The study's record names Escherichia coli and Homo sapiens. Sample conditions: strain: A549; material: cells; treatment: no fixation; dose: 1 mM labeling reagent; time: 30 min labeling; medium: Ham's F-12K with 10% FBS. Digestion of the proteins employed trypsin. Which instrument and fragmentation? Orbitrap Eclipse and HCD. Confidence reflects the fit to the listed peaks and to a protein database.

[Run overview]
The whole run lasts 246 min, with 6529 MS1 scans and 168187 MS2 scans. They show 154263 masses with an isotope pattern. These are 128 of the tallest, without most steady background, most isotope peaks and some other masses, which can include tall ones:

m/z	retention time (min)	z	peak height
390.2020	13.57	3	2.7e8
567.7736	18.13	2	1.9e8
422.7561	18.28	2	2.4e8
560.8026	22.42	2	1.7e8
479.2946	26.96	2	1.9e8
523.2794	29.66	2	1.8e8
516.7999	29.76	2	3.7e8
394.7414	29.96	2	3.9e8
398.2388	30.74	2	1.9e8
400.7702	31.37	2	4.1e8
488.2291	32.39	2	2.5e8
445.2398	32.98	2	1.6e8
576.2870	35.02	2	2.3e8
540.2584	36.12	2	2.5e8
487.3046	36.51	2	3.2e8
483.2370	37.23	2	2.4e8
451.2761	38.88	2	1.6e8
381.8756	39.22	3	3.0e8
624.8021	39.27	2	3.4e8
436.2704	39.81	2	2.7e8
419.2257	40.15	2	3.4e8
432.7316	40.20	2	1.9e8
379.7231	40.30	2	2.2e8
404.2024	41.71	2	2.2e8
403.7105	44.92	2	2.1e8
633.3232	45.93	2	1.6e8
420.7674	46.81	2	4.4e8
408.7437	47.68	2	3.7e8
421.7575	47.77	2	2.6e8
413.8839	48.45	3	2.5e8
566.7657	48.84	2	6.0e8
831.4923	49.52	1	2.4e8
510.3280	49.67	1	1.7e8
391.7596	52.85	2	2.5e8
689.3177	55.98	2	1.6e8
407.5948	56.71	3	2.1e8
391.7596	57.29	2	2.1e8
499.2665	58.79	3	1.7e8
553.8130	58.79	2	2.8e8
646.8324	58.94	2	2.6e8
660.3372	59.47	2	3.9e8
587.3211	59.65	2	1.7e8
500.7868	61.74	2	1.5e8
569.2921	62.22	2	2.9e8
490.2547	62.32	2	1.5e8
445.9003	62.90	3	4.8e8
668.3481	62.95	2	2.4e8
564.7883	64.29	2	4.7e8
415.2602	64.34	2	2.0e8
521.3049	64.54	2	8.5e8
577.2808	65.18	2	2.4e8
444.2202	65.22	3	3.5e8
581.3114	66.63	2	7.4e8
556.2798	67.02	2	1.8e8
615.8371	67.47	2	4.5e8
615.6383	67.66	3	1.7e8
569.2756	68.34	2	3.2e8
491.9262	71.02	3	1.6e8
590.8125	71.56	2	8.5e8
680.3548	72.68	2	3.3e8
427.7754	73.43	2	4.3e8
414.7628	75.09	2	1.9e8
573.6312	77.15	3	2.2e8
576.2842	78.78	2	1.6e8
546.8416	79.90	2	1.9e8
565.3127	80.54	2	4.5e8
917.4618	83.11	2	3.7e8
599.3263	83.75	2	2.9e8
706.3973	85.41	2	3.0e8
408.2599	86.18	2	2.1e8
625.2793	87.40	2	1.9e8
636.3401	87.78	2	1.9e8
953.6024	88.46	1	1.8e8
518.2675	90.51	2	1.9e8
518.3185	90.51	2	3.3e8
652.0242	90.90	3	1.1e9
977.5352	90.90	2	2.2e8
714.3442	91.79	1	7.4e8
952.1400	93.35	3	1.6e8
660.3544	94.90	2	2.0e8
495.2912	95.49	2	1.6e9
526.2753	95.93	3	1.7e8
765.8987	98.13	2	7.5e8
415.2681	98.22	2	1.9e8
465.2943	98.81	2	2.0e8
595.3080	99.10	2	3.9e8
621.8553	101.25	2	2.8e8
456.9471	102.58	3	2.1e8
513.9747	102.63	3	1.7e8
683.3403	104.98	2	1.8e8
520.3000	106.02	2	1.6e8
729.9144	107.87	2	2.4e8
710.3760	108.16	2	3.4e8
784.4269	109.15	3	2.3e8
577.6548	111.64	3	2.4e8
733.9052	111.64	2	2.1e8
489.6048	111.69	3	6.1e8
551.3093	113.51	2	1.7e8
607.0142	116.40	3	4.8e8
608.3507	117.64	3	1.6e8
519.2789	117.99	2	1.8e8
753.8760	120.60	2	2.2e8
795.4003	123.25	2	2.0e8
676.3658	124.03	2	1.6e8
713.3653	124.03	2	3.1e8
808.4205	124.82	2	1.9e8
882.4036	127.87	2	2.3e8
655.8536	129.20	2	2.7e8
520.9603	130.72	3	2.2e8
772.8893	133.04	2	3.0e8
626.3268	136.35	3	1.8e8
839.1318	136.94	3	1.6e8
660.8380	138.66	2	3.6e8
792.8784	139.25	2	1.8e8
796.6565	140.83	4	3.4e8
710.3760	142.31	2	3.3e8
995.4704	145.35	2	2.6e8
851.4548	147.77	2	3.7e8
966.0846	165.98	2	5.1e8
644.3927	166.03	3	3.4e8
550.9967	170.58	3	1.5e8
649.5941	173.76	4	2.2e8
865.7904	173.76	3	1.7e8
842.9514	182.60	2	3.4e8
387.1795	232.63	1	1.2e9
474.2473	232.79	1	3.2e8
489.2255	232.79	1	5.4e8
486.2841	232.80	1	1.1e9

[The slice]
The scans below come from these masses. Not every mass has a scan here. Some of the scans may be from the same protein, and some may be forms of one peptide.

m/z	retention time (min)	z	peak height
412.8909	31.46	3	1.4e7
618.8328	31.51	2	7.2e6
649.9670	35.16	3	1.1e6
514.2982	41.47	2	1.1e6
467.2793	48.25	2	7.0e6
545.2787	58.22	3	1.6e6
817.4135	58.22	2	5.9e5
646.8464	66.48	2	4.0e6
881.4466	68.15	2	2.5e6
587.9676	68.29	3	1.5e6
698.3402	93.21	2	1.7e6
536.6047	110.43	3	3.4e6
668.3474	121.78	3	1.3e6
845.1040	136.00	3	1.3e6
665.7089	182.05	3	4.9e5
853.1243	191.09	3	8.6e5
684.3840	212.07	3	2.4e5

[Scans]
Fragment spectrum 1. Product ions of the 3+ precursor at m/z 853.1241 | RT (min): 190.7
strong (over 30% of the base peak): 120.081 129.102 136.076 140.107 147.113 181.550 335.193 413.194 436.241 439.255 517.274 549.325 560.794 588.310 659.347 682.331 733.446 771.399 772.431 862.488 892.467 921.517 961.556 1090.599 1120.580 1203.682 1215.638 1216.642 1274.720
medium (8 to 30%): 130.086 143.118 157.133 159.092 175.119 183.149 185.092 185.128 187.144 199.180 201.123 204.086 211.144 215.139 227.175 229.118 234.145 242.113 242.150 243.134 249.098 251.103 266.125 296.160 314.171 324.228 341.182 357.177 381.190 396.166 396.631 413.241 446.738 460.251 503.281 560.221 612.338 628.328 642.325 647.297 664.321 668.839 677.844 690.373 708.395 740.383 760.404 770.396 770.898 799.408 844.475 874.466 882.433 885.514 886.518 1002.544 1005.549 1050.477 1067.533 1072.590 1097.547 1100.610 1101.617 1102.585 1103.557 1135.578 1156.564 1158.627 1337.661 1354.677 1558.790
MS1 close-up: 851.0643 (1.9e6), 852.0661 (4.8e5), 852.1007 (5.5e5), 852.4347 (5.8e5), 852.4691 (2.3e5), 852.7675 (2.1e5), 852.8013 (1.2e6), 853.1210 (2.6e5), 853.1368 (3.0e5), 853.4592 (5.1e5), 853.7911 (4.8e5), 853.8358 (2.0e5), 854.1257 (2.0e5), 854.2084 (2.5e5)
Fragment annotation: 147.11 is y1+, 234.15 is y2+, 335.19 is y3+, 436.24 is y4+, 549.33 is y5+, 733.45 is y6+, 862.49 is y7+, 961.56 is y8+, 1090.60 is y9+, 1203.68 is y10+, 1274.72 is y11+, 266.13 is b2+, 413.19 is b3+, 682.33 is b6+, 892.47 is b8+, 446.74 is b8++, 1005.55 is b9+, 503.28 is b9++, 1120.58 is b10+, 560.79 is b10++, 642.33 is b11++, 1354.68 is b12+, 677.84 is b12++, 129.10 is y1-H2O+, 130.09 is y1-NH3+, 844.48 is y7-H2O+, 1072.59 is y9-H2O+, 249.10 is b2-NH3+, 396.17 is b3-NH3+, 664.32 is b6-H2O+, 381.19 is b7-H2O++, 1103.56 is b10-NH3+, 1337.66 is b12-NH3+, 668.84 is b12-H2O++, 157.13 is internal AL-CO, 183.15 is internal PL-CO, 185.13 is internal AL, 187.14 is internal IT-CO, 199.18 is internal LL-CO, 201.12 is internal LD-CO, 211.14 is internal PL, 215.14 is internal IT, 227.18 is internal LL, 229.12 is internal LD, 243.13 is internal LE, 296.16 is internal EK(+56.03)-H2O, 314.17 is internal EK(+56.03), 324.23 is internal PLL, 413.24 is internal VEK(+56.03), 439.26 is internal PLLD, 120.08 is imm(F), 136.08 is imm(Y)
Leading candidate: QHFPATPLLDYALEVEK(+56.03)ITTSK (prob. 0.90)

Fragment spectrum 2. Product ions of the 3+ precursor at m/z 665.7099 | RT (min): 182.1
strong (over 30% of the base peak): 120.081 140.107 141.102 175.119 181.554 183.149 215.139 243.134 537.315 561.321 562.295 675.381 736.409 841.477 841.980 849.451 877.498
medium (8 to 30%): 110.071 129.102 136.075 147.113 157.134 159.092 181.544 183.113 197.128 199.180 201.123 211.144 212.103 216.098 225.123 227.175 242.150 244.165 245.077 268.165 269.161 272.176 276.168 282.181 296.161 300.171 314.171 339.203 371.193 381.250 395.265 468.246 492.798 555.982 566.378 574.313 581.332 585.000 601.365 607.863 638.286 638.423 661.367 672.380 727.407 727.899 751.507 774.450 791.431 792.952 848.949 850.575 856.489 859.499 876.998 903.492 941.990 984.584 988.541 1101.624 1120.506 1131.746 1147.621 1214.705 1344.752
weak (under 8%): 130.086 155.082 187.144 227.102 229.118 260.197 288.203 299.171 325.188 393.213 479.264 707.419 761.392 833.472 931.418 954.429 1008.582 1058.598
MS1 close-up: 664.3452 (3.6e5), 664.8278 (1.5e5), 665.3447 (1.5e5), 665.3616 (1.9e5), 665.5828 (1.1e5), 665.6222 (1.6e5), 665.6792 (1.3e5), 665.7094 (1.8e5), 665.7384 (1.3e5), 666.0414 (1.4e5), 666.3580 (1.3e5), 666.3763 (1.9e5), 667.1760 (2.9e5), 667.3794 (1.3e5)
Fragment annotation: 175.12 is y1+, 562.30 is y5+, 675.38 is y6+, 859.50 is y7+, 988.54 is y8+, 1101.62 is y9+, 1214.71 is y10+, 607.86 is y10++, 672.38 is y11++, 736.41 is y12++, 792.95 is y13++, 841.48 is y14++, 561.32 is y14+++, 877.00 is y15++, 585.00 is y15+++, 243.13 is b2+, 314.17 is b3+, 727.41 is y12-H2O++, 727.90 is y12-NH3++, 225.12 is b2-H2O+, 296.16 is b3-H2O+, 393.21 is b4-H2O+, 215.14 is a2+, 282.18 is internal LAP, 339.20 is internal PLQ, 371.19 is internal LQE, 395.27 is internal LAPL, 468.25 is internal PLQE, 581.33 is internal PLQEL, 841.98 is y14++ isotope, 877.50 is y15++ isotope
Leading candidate: ELAPLQELIEK(+56.03)LGSKDR (prob. 0.90)

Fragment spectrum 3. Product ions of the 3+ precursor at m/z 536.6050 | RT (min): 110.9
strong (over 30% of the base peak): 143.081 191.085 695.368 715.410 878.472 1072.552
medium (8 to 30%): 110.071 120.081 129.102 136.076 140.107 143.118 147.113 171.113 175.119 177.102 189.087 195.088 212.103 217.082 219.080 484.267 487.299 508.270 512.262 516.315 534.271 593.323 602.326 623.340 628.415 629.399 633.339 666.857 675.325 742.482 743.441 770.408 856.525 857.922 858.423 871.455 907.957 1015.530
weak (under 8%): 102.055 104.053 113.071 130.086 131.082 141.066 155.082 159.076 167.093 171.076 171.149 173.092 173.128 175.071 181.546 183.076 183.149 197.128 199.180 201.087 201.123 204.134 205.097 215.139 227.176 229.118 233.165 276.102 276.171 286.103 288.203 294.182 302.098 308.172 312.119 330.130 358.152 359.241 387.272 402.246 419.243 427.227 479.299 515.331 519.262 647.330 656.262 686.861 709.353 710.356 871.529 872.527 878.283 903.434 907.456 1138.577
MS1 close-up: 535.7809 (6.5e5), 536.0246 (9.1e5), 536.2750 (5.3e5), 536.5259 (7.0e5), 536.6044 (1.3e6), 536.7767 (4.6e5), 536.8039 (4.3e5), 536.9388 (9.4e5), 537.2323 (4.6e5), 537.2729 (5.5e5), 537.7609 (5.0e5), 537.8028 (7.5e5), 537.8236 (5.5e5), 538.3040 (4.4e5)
Fragment annotation: 175.12 is y1+, 359.24 is y2+, 487.30 is y3+, 602.33 is y4+, 715.41 is y5+, 878.47 is y6+, 1015.53 is y7+, 508.27 is y7++, 1072.55 is y8+, 593.32 is y9++, 666.86 is y10++, 695.37 is y11++, 219.08 is b2+, 276.10 is b3+, 686.86 is y11-NH3++, 191.09 is a2+, 308.17 is internal IGH, 358.15 is internal GHY, 104.05 is imm(M), 110.07 is imm(H), 120.08 is imm(F), 136.08 is imm(Y)
Leading candidate: SMGFIGHYLDQK(+56.03)R (prob. 0.90)

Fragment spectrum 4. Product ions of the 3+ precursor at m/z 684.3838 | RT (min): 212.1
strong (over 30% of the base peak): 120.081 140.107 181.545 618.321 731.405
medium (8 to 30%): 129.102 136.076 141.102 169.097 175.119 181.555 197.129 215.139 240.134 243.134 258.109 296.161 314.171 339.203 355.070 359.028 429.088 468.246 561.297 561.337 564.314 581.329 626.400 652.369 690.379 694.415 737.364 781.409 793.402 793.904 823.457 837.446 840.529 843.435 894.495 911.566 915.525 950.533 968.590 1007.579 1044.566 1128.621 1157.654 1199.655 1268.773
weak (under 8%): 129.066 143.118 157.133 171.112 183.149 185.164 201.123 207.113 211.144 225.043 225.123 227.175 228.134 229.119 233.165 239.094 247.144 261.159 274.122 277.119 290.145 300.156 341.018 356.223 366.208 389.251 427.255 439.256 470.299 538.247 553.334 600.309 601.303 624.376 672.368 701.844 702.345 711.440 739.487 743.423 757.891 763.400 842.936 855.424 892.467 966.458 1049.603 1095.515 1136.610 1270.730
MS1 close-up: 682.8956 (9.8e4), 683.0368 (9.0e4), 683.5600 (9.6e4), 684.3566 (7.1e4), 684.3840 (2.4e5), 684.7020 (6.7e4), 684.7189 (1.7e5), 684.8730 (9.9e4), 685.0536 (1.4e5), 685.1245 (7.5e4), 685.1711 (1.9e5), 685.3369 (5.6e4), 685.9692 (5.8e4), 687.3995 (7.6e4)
Against scan 2, this peptide measures about 56.02 Da heavier. Recurring here: scan 2's b2+, b3+ and y1+. Moved by the same mass: scan 2's y5+ to 618.32, y6+ to 731.41, y7+ to 915.53, y8+ to 1044.57, y9+ to 1157.65.
Fragment annotation: 175.12 is y1+, 290.15 is y2+, 561.30 is y4+, 618.32 is y5+, 731.41 is y6+, 366.21 is y6++, 915.53 is y7+, 1044.57 is y8+, 1157.65 is y9+, 1270.73 is y10+, 243.13 is b2+, 314.17 is b3+, 652.37 is b6+, 781.41 is b7+, 894.50 is b8+, 1007.58 is b9+, 1136.61 is b10+, 600.31 is y5-H2O+, 225.12 is b2-H2O+, 296.16 is b3-H2O+, 763.40 is b7-H2O+, 215.14 is a2+, 339.20 is internal PLQ, 427.26 is internal IEK(+56.03), 468.25 is internal PLQE, 581.33 is internal PLQEL, 694.42 is internal PLQELI
Leading candidate: ELAPLQELIEK(+56.03)LGSK(+56.03)DR (prob. 0.90)

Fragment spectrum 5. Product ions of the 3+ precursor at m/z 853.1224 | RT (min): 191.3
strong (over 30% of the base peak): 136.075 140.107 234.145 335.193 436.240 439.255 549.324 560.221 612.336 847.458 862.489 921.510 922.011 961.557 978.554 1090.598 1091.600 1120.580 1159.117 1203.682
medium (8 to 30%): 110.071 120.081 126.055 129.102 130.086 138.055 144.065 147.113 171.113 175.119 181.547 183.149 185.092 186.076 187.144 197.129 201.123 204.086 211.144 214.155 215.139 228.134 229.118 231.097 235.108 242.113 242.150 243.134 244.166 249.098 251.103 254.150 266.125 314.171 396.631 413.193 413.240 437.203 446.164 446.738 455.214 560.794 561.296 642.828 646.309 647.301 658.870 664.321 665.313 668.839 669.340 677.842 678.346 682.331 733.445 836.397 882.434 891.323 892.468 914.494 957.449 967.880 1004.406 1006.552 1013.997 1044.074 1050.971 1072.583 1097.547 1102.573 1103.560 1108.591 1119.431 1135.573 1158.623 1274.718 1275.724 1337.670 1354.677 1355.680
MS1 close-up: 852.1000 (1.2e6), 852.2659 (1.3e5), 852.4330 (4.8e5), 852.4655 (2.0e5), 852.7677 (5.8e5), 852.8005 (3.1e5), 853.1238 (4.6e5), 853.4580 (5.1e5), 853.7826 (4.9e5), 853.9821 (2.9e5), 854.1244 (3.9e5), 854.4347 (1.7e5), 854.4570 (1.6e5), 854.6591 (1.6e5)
The same precursor as scan 1. Shared peaks include that scan's y4+, y5+, y6+, y7+, y8+, y9+, y10+ and y11+.
Fragment annotation: 147.11 is y1+, 234.15 is y2+, 335.19 is y3+, 436.24 is y4+, 549.32 is y5+, 733.45 is y6+, 862.49 is y7+, 961.56 is y8+, 1090.60 is y9+, 1203.68 is y10+, 1274.72 is y11+, 266.13 is b2+, 413.19 is b3+, 682.33 is b6+, 892.47 is b8+, 446.74 is b8++, 1120.58 is b10+, 560.79 is b10++, 1354.68 is b12+, 677.84 is b12++, 129.10 is y1-H2O+, 130.09 is y1-NH3+, 1072.58 is y9-H2O+, 249.10 is b2-NH3+, 664.32 is b6-H2O+, 1102.57 is b10-H2O+, 1103.56 is b10-NH3+, 668.84 is b12-H2O++, 314.17 is internal ALE, 413.24 is internal VEK(+56.03), 439.26 is internal PLLD, 110.07 is imm(H), 120.08 is imm(F), 136.08 is imm(Y), 561.30 is b10++ isotope, 669.34 is b12-H2O++ isotope, 678.35 is b12++ isotope, 1091.60 is y9+ isotope, 1275.72 is y11+ isotope, 1355.68 is b12+ isotope
Leading candidate: QHFPATPLLDYALEVEK(+56.03)ITTSK (prob. 0.90)

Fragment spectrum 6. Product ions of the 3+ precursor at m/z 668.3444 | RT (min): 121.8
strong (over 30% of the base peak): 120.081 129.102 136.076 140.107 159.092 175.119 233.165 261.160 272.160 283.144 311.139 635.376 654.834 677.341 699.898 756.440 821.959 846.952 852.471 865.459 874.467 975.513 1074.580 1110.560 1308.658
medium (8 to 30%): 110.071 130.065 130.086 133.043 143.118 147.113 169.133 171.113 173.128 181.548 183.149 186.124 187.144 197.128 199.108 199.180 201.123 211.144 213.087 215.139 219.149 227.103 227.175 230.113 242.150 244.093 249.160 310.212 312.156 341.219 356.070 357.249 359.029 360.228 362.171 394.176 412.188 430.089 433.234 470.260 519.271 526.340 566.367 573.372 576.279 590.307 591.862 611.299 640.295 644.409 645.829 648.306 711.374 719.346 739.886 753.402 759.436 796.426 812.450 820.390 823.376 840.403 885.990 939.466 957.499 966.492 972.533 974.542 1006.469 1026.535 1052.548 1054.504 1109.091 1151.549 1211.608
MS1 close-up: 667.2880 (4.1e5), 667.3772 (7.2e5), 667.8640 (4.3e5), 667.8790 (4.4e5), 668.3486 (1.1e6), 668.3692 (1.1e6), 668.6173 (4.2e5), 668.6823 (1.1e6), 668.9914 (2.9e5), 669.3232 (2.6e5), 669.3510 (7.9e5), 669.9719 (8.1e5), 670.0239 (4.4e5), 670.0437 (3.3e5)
Fragment annotation: 175.12 is y1+, 519.27 is y3+, 590.31 is y4+, 677.34 is y5+, 840.40 is y6+, 939.47 is y7+, 1054.50 is y8+, 1151.55 is y9+, 576.28 is y9++, 753.40 is b8+, 852.47 is b9+, 823.38 is y6-NH3+, 412.19 is y6-NH3++, 654.83 is b13-H2O++, 242.15 is internal GIA, 312.16 is internal VPD, 341.22 is internal GIAV, 110.07 is imm(H), 120.08 is imm(F), 133.04 is imm(C(cam)), 136.08 is imm(Y)
Leading candidate: GFGHIGIAVPDVYSAC(+57.02)K(+56.03)R (prob. 0.90)
Probably co-isolated: YFTLGLPTGSTPLGC(+57.02)YKK, charge 3, m/z 668.35; its peaks: 147.11 is y1+, 311.14 is b2+, 865.46 is y7+, 1110.56 is y10+, 1211.61 is y11+, 1308.66 is y12+

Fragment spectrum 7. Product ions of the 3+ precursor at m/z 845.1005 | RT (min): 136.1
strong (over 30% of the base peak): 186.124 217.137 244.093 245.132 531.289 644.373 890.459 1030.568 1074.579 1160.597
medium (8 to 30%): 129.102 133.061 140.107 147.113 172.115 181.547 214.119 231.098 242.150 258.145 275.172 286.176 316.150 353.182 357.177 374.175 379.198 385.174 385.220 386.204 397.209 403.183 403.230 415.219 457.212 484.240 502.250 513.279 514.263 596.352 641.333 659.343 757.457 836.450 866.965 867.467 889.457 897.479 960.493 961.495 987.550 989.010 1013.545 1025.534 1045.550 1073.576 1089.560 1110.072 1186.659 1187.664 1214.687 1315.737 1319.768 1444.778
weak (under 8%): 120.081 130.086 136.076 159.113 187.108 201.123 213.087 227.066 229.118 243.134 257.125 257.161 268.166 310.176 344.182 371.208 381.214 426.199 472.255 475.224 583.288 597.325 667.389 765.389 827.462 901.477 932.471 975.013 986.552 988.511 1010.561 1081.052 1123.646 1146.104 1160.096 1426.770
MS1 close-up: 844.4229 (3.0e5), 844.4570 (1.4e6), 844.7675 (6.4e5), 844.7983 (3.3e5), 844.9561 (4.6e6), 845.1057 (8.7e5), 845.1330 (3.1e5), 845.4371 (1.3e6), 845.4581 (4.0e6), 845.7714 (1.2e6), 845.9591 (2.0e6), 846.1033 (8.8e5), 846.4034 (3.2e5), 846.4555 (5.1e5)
Fragment annotation: 147.11 is y1+, 310.18 is y2+, 381.21 is y3+, 597.33 is y10++, 867.47 is y15++, 989.01 is y17++, 1045.55 is y18++, 1110.07 is y19++, 1160.60 is y20++, 214.12 is b2+, 129.10 is y1-H2O+, 130.09 is y1-NH3+, 426.20 is b4-H2O+, 186.12 is a2+, 136.08 is imm(Y)
Leading candidate: NVTELNEPLSNEERN(+0.98)LLSVAYK (prob. 0.45) / NVTELNEPLSN(+0.98)EERNLLSVAYK (prob. 0.20) / NVTELN(+0.98)EPLSNEERNLLSVAYK (prob. 0.15)

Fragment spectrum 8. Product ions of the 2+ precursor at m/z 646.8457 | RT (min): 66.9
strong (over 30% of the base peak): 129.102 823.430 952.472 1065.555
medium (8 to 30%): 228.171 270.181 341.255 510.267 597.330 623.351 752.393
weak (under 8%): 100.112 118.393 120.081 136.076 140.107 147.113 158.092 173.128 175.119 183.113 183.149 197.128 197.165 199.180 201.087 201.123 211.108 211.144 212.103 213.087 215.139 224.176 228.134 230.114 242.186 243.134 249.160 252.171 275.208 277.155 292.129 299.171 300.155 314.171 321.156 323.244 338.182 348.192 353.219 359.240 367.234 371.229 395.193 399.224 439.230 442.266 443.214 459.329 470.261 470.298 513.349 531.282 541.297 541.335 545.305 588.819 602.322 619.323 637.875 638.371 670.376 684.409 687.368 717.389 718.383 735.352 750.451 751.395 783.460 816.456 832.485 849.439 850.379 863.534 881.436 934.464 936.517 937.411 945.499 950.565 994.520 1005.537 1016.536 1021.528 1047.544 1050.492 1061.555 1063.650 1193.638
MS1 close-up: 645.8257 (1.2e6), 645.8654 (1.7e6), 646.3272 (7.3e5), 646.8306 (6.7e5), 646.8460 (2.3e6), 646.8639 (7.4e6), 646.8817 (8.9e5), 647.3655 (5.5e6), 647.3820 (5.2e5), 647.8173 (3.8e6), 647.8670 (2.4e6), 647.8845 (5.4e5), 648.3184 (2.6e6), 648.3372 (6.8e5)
Fragment annotation: 175.12 is y1+, 359.24 is y2+, 545.31 is y4+, 717.39 is y6+, 816.46 is y7+, 945.50 is y8+, 1016.54 is y9+, 277.16 is b2+, 348.19 is b3+, 158.09 is y1-NH3+, 249.16 is a2+, 136.08 is imm(Y)
Leading candidate: YLAEVATGEK(+56.03)R (prob. 0.40)

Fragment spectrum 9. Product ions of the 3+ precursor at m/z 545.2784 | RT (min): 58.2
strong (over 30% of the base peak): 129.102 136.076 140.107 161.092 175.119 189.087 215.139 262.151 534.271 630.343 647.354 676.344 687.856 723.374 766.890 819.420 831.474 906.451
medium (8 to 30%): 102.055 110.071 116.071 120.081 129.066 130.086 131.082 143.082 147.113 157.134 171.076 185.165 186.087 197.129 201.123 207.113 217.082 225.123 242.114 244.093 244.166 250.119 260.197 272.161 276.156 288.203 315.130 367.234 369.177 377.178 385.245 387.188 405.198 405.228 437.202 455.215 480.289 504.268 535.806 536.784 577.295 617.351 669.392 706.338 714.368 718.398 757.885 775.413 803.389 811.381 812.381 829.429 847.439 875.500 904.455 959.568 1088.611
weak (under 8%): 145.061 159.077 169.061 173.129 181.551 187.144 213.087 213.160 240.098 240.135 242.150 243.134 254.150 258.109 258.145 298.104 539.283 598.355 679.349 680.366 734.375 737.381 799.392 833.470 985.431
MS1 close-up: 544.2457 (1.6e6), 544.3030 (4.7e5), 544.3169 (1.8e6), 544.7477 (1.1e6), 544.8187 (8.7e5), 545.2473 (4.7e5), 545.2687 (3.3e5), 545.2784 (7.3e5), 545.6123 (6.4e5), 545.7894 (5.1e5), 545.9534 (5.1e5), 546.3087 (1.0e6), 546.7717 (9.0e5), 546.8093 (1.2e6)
Fragment annotation: 175.12 is y1+, 405.23 is y3+, 534.27 is y4+, 647.35 is y5+, 831.47 is y6+, 959.57 is y7+, 480.29 is y7++, 1088.61 is y8+, 630.34 is y10++, 687.86 is y11++, 723.37 is y12++, 766.89 is y13++, 189.09 is b2+, 535.81 is y8-H2O++, 679.35 is y11-NH3++, 714.37 is y12-H2O++, 757.89 is y13-H2O++, 171.08 is b2-H2O+, 242.11 is b3-H2O+, 161.09 is a2+, 244.09 is internal ADG, 102.06 is imm(E)
Leading candidate: TSADGNEKK(+56.03)IEMVR (prob. 0.90)

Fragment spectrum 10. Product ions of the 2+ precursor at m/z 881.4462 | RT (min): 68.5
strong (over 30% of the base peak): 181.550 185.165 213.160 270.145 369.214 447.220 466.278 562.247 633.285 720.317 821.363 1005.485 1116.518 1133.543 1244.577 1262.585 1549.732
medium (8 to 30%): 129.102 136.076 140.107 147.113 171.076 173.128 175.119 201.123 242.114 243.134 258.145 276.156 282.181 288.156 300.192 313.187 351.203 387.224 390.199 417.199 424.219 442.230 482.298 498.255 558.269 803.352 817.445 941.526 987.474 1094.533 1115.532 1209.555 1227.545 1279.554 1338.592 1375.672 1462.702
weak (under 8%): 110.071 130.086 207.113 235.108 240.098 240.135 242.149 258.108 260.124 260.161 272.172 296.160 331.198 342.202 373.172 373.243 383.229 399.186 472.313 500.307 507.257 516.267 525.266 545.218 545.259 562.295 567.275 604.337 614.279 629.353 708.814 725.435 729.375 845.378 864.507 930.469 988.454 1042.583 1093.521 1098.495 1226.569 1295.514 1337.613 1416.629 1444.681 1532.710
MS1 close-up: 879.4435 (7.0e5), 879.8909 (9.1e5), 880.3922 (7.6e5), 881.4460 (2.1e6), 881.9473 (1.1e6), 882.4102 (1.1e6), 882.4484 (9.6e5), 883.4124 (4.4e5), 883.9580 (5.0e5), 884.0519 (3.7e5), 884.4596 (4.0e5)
Fragment annotation: 147.11 is y1+, 276.16 is y2+, 390.20 is y3+, 447.22 is y4+, 562.25 is y5+, 633.29 is y6+, 720.32 is y7+, 821.36 is y8+, 1005.49 is y9+, 1133.54 is y10+, 567.28 is y10++, 1262.59 is y11+, 1375.67 is y12+, 1462.70 is y13+, 1549.73 is y14+, 213.16 is b2+, 300.19 is b3+, 387.22 is b4+, 500.31 is b5+, 629.35 is b6+, 941.53 is b8+, 1042.58 is b9+, 129.10 is y1-H2O+, 130.09 is y1-NH3+, 258.15 is y2-H2O+, 373.17 is y3-NH3+, 545.22 is y5-NH3+, 803.35 is y8-H2O+, 987.47 is y9-H2O+, 988.45 is y9-NH3+, 1115.53 is y10-H2O+, 1116.52 is y10-NH3+, 558.27 is y10-H2O++, 1244.58 is y11-H2O+, 1444.68 is y13-H2O+, 1532.71 is y14-NH3+, 282.18 is b3-H2O+, 369.21 is b4-H2O+, 482.30 is b5-H2O+, 185.17 is a2+, 472.31 is a5+, 173.13 is internal IS-CO, 201.12 is internal IS, 240.10 is internal EQ-H2O, 242.11 is internal TSA-H2O, 243.13 is internal IE, 258.11 is internal EQ, 260.12 is internal TSA, 270.15 is internal ISS-H2O, 288.16 is internal ISS, 313.19 is internal QK(+56.03), 417.20 is internal SSIE, 424.22 is internal EQK(+56.03)-H2O, 442.23 is internal EQK(+56.03)
Leading candidate: VISSIEQK(+56.03)TSADGNEK (prob. 0.90)

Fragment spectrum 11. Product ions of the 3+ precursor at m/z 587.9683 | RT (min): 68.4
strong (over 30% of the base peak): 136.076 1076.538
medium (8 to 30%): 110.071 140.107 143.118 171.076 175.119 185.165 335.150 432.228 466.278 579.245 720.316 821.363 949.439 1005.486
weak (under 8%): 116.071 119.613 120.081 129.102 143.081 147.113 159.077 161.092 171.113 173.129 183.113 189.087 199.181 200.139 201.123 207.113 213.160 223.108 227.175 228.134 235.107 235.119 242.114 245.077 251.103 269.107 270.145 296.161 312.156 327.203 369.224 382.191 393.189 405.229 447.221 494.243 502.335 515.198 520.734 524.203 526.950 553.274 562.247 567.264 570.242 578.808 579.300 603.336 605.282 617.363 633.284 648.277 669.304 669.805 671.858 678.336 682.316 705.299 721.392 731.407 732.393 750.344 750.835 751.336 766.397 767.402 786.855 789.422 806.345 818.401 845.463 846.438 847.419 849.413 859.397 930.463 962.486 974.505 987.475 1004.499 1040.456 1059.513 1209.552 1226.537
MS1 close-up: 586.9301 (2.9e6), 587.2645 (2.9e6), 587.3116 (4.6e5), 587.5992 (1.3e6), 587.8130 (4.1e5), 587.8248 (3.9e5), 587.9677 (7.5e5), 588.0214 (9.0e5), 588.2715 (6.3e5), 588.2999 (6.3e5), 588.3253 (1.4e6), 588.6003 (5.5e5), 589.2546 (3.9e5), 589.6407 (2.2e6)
Fragment annotation: 147.11 is y1+, 447.22 is y4+, 562.25 is y5+, 633.28 is y6+, 720.32 is y7+, 821.36 is y8+, 1005.49 is y9+, 213.16 is b2+, 129.10 is y1-H2O+, 987.48 is y9-H2O+, 494.24 is y9-H2O++, 678.34 is b13-NH3++, 185.17 is a2+
Leading candidate: VISSIEQK(+56.03)TSADGNEK (prob. 0.40)

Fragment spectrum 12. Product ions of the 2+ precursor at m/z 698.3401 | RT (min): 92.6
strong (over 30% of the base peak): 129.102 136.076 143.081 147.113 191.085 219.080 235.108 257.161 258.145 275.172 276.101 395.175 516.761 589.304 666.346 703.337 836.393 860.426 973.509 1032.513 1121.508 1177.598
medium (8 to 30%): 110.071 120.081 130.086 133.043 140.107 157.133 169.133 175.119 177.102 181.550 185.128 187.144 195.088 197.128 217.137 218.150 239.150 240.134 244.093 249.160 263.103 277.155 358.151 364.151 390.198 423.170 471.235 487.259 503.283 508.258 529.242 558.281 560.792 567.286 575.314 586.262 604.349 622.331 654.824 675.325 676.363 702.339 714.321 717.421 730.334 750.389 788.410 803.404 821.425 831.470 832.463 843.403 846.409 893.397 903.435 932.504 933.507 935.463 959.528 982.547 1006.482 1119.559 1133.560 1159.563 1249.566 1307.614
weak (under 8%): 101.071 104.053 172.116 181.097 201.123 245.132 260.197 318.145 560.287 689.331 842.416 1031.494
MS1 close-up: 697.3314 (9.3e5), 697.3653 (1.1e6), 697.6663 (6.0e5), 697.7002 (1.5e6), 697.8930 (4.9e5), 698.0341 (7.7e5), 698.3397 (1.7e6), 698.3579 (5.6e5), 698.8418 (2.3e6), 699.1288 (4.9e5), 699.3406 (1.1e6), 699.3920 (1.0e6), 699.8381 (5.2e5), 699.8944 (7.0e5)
Against scan 3, this peptide measures about 212.13 Da lighter. Recurring here: that scan's b2+ and b3+. Shifted by that mass: scan 3's y2+ to 147.11 (y1+ here), y3+ to 275.17 (y2+ here), y4+ to 390.20 (y3+ here), y5+ to 503.28 (y4+ here), y6+ to 666.35 (y5+ here).
Fragment annotation: 147.11 is y1+, 275.17 is y2+, 390.20 is y3+, 503.28 is y4+, 666.35 is y5+, 803.40 is y6+, 860.43 is y7+, 973.51 is y8+, 487.26 is y8++, 560.79 is y9++, 1177.60 is y10+, 589.30 is y10++, 654.82 is y11++, 219.08 is b2+, 276.10 is b3+, 423.17 is b4+, 730.33 is b7+, 893.40 is b8+, 1006.48 is b9+, 1121.51 is b10+, 1249.57 is b11+, 129.10 is y1-H2O+, 130.09 is y1-NH3+, 257.16 is y2-H2O+, 258.15 is y2-NH3+, 842.42 is y7-H2O+, 843.40 is y7-NH3+, 191.09 is a2+, 395.18 is a4+, 702.34 is a7+, 689.33 is p-H2O++, 195.09 is internal GH, 244.09 is internal DQ, 249.16 is internal YL-CO, 277.16 is internal YL, 358.15 is internal GHY, 471.24 is internal IGHY, 529.24 is internal HYLD, 101.07 is imm(Q), 104.05 is imm(M), 110.07 is imm(H), 120.08 is imm(F), 136.08 is imm(Y)
Leading candidate: SMGFIGHYLDQK (prob. 0.99)
Probably co-isolated: DFTPVC(+57.02)TTELGR, charge 2, m/z 698.33; its peaks: 175.12 is y1+, 263.10 is b2+, 364.15 is b3+, 575.31 is y5+, 676.36 is y6+, 836.39 is y7+, 935.46 is y8+, 1032.51 is y9+, 1133.56 is y10+

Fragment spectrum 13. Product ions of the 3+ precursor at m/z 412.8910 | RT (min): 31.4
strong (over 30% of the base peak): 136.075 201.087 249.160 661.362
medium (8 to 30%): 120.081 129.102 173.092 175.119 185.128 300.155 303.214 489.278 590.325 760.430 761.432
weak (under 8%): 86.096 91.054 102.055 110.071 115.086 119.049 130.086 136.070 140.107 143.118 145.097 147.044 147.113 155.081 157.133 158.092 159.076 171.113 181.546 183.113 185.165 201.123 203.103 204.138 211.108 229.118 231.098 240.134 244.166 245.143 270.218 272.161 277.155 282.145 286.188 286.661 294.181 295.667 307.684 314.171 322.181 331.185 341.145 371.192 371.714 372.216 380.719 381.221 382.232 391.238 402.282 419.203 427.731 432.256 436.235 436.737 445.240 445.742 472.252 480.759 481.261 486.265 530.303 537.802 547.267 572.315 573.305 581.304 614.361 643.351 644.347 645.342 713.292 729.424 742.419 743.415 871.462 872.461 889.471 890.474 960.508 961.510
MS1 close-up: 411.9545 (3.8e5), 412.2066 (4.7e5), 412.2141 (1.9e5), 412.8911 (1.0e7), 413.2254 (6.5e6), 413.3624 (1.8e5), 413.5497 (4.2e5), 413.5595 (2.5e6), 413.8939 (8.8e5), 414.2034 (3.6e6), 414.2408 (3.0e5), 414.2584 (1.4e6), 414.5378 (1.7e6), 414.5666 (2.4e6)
Fragment annotation: 175.12 is y1+, 303.21 is y2+, 432.26 is y3+, 489.28 is y4+, 245.14 is y4++, 590.33 is y5+, 295.67 is y5++, 661.36 is y6+, 331.19 is y6++, 760.43 is y7+, 380.72 is y7++, 889.47 is y8+, 445.24 is y8++, 960.51 is y9+, 480.76 is y9++, 277.16 is b2+, 158.09 is y1-NH3+, 286.19 is y2-NH3+, 472.25 is y4-NH3+, 572.32 is y5-H2O+, 573.31 is y5-NH3+, 286.66 is y5-H2O++, 643.35 is y6-H2O+, 322.18 is y6-H2O++, 742.42 is y7-H2O+, 371.71 is y7-H2O++, 871.46 is y8-H2O+, 436.24 is y8-H2O++, 249.16 is a2+, 143.12 is internal VA-CO, 145.10 is internal AT-CO, 155.08 is internal AT-H2O, 157.13 is internal LA-CO, 159.08 is internal TG, 171.11 is internal VA, 173.09 is internal AT, 185.13 is internal LA, 201.09 is internal AE, 201.12 is internal EV-CO, 211.11 is internal EV-H2O, 229.12 is internal EV, 272.16 is internal VAT, 282.15 is internal AEV-H2O, 300.16 is internal AEV, 314.17 is internal LAE, 371.19 is internal AEVA, 86.10 is imm(L/I), 102.06 is imm(E), 136.08 is imm(Y)
Leading candidate: YLAEVATGEKR (prob. 0.99)

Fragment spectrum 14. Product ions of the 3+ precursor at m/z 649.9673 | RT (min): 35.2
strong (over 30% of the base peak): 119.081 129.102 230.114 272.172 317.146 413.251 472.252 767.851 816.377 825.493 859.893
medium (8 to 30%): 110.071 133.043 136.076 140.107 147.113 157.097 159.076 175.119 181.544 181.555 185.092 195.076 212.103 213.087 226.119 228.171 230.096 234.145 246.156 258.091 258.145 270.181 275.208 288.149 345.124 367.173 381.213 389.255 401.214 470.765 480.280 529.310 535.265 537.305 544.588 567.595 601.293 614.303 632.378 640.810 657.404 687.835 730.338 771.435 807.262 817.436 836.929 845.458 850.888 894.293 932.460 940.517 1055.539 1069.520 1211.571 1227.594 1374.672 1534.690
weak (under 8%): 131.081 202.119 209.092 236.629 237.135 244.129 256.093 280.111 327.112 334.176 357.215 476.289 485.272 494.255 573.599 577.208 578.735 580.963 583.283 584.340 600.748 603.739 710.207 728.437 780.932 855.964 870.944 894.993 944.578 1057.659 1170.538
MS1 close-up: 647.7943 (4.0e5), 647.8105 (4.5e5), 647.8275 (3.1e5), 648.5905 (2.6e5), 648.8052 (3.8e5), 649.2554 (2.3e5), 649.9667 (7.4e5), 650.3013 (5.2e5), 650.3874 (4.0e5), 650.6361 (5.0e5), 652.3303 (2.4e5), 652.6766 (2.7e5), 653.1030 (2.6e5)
Fragment annotation: 175.12 is y1+, 272.17 is y2+, 401.21 is y3+, 529.31 is y4+, 657.40 is y5+, 728.44 is y6+, 825.49 is y7+, 413.25 is y7++, 940.52 is y8+, 470.77 is y8++, 1055.54 is y9+, 1227.59 is y11+, 614.30 is y11++, 1374.67 is y12+, 687.84 is y12++, 1534.69 is y13+, 767.85 is y13++, 816.38 is y14++, 544.59 is y14+++, 859.89 is y15++, 573.60 is y15+++, 230.11 is b2+, 317.15 is b3+, 850.89 is y15-H2O++, 212.10 is b2-H2O+, 213.09 is b2-NH3+, 202.12 is a2+, 157.10 is internal SP-CO, 185.09 is internal SP, 230.10 is internal PC(+57.02)-CO, 258.09 is internal PC(+57.02), 258.15 is internal KE, 327.11 is internal SPC(+57.02)-H2O, 345.12 is internal SPC(+57.02), 577.21 is internal PC(+57.02)FGD, 133.04 is imm(C(cam))
Leading candidate: TQSPC(+57.02)FGDDDPAKKEPR (prob. 0.99)

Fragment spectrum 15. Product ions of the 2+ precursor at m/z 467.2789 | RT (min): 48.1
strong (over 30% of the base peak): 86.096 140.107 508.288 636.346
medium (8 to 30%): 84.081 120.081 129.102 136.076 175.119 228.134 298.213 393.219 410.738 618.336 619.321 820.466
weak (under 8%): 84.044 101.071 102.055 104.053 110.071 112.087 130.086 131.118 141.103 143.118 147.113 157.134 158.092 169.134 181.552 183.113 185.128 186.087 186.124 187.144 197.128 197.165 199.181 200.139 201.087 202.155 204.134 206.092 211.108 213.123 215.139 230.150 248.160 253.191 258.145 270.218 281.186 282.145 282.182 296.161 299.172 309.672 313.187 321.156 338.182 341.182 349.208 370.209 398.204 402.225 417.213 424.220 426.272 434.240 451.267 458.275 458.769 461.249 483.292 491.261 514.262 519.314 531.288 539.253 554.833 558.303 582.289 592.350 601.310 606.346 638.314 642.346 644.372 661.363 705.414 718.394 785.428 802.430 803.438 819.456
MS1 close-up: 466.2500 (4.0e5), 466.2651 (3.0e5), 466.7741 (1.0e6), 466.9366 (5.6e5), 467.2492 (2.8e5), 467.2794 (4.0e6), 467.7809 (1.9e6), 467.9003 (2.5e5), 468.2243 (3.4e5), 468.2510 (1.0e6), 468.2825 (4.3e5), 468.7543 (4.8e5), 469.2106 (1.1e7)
Fragment annotation: 175.12 is y1+, 338.18 is y2+, 451.27 is y3+, 508.29 is y4+, 636.35 is y5+, 820.47 is y6+, 410.74 is y6++, 298.21 is b2+, 426.27 is b3+, 483.29 is b4+, 158.09 is y1-NH3+, 321.16 is y2-NH3+, 434.24 is y3-NH3+, 491.26 is y4-NH3+, 619.32 is y5-NH3+, 803.44 is y6-NH3+, 402.23 is y6-NH3++, 281.19 is b2-NH3+, 270.22 is a2+, 458.28 is p-H2O++, 458.77 is p-NH3++, 186.09 is internal QG, 299.17 is internal QGL, 313.19 is internal K(+56.03)Q, 370.21 is internal K(+56.03)QG, 84.04 is imm(Q-NH3), 86.10 is imm(L/I), 101.07 is imm(Q), 112.09 is imm(R-NH3), 136.08 is imm(Y)
Leading candidate: LK(+56.03)QGLYR (prob. 0.90)

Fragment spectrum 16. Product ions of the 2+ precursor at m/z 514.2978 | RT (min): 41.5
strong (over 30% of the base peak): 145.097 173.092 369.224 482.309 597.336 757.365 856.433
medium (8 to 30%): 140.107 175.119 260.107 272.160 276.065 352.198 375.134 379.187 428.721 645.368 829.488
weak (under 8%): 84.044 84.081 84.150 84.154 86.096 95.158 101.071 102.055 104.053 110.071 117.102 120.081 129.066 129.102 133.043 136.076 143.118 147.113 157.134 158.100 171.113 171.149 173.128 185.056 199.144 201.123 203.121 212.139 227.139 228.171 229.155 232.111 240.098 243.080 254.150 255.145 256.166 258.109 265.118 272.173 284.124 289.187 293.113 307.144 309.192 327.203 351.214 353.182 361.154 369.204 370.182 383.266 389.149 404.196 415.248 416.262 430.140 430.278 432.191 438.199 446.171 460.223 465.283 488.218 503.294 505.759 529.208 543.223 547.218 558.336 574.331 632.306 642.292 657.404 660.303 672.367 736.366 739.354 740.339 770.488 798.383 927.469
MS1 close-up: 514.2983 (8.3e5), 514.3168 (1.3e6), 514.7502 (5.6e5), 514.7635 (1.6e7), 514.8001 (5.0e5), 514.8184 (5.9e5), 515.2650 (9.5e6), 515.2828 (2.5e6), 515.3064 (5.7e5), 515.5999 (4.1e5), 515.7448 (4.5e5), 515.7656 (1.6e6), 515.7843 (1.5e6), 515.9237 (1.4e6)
Fragment annotation: 175.12 is y1+, 430.28 is y3+, 558.34 is y4+, 657.40 is y5+, 770.49 is y6+, 258.11 is b2+, 240.10 is b2-H2O+, 353.18 is b3-H2O+, 102.06 is a1+, 84.04 is imm(E-H2O), 86.10 is imm(L/I), 101.07 is imm(Q)
Leading candidate: EQLVQK(+56.03)AR (prob. 0.35)

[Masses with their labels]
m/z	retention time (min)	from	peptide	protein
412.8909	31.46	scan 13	YLAEVATGEKR	YWHAG
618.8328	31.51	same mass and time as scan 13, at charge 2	YLAEVATGEKR	YWHAG
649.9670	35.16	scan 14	TQSPC(+57.02)FGDDDPAKKEPR	SCRN1
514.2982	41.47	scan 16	EQLVQK(+56.03)AR (only a guess)	YWHAG, if the peptide is right
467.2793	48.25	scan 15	LK(+56.03)QGLYR	ACLY
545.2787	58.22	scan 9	TSADGNEKK(+56.03)IEMVR	YWHAG
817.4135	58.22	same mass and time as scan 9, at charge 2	TSADGNEKK(+56.03)IEMVR	YWHAG
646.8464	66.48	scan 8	YLAEVATGEK(+56.03)R (only a guess)	YWHAG, if the peptide is right
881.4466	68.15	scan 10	VISSIEQK(+56.03)TSADGNEK	YWHAG
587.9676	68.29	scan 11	VISSIEQK(+56.03)TSADGNEK (only a guess)	YWHAG, if the peptide is right
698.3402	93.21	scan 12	SMGFIGHYLDQK	ACLY
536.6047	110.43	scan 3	SMGFIGHYLDQK(+56.03)R	ACLY
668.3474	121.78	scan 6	GFGHIGIAVPDVYSAC(+57.02)K(+56.03)R	GLO1
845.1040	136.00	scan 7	NVTELNEPLSNEERN(+0.98)LLSVAYK (site uncertain)	YWHAG
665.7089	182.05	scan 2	ELAPLQELIEK(+56.03)LGSKDR	MOB1A
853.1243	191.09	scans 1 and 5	QHFPATPLLDYALEVEK(+56.03)ITTSK	ACLY
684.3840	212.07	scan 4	ELAPLQELIEK(+56.03)LGSK(+56.03)DR	MOB1A

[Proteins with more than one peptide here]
- Scans 1, 3, 5, 12 and 15: 4 peptides of ATP-citrate synthase (ACLY, P53396). These scans cover residues 996-1017 and 1066-1085 of its 1101 residues.
- Scans 7, 9, 10 and 13: 4 peptides of 14-3-3 protein gamma (YWHAG, P61981). These scans cover residues 29-50, 62-83 and 133-143 of its 247 residues. Scans 8, 11 and 16 may belong here too.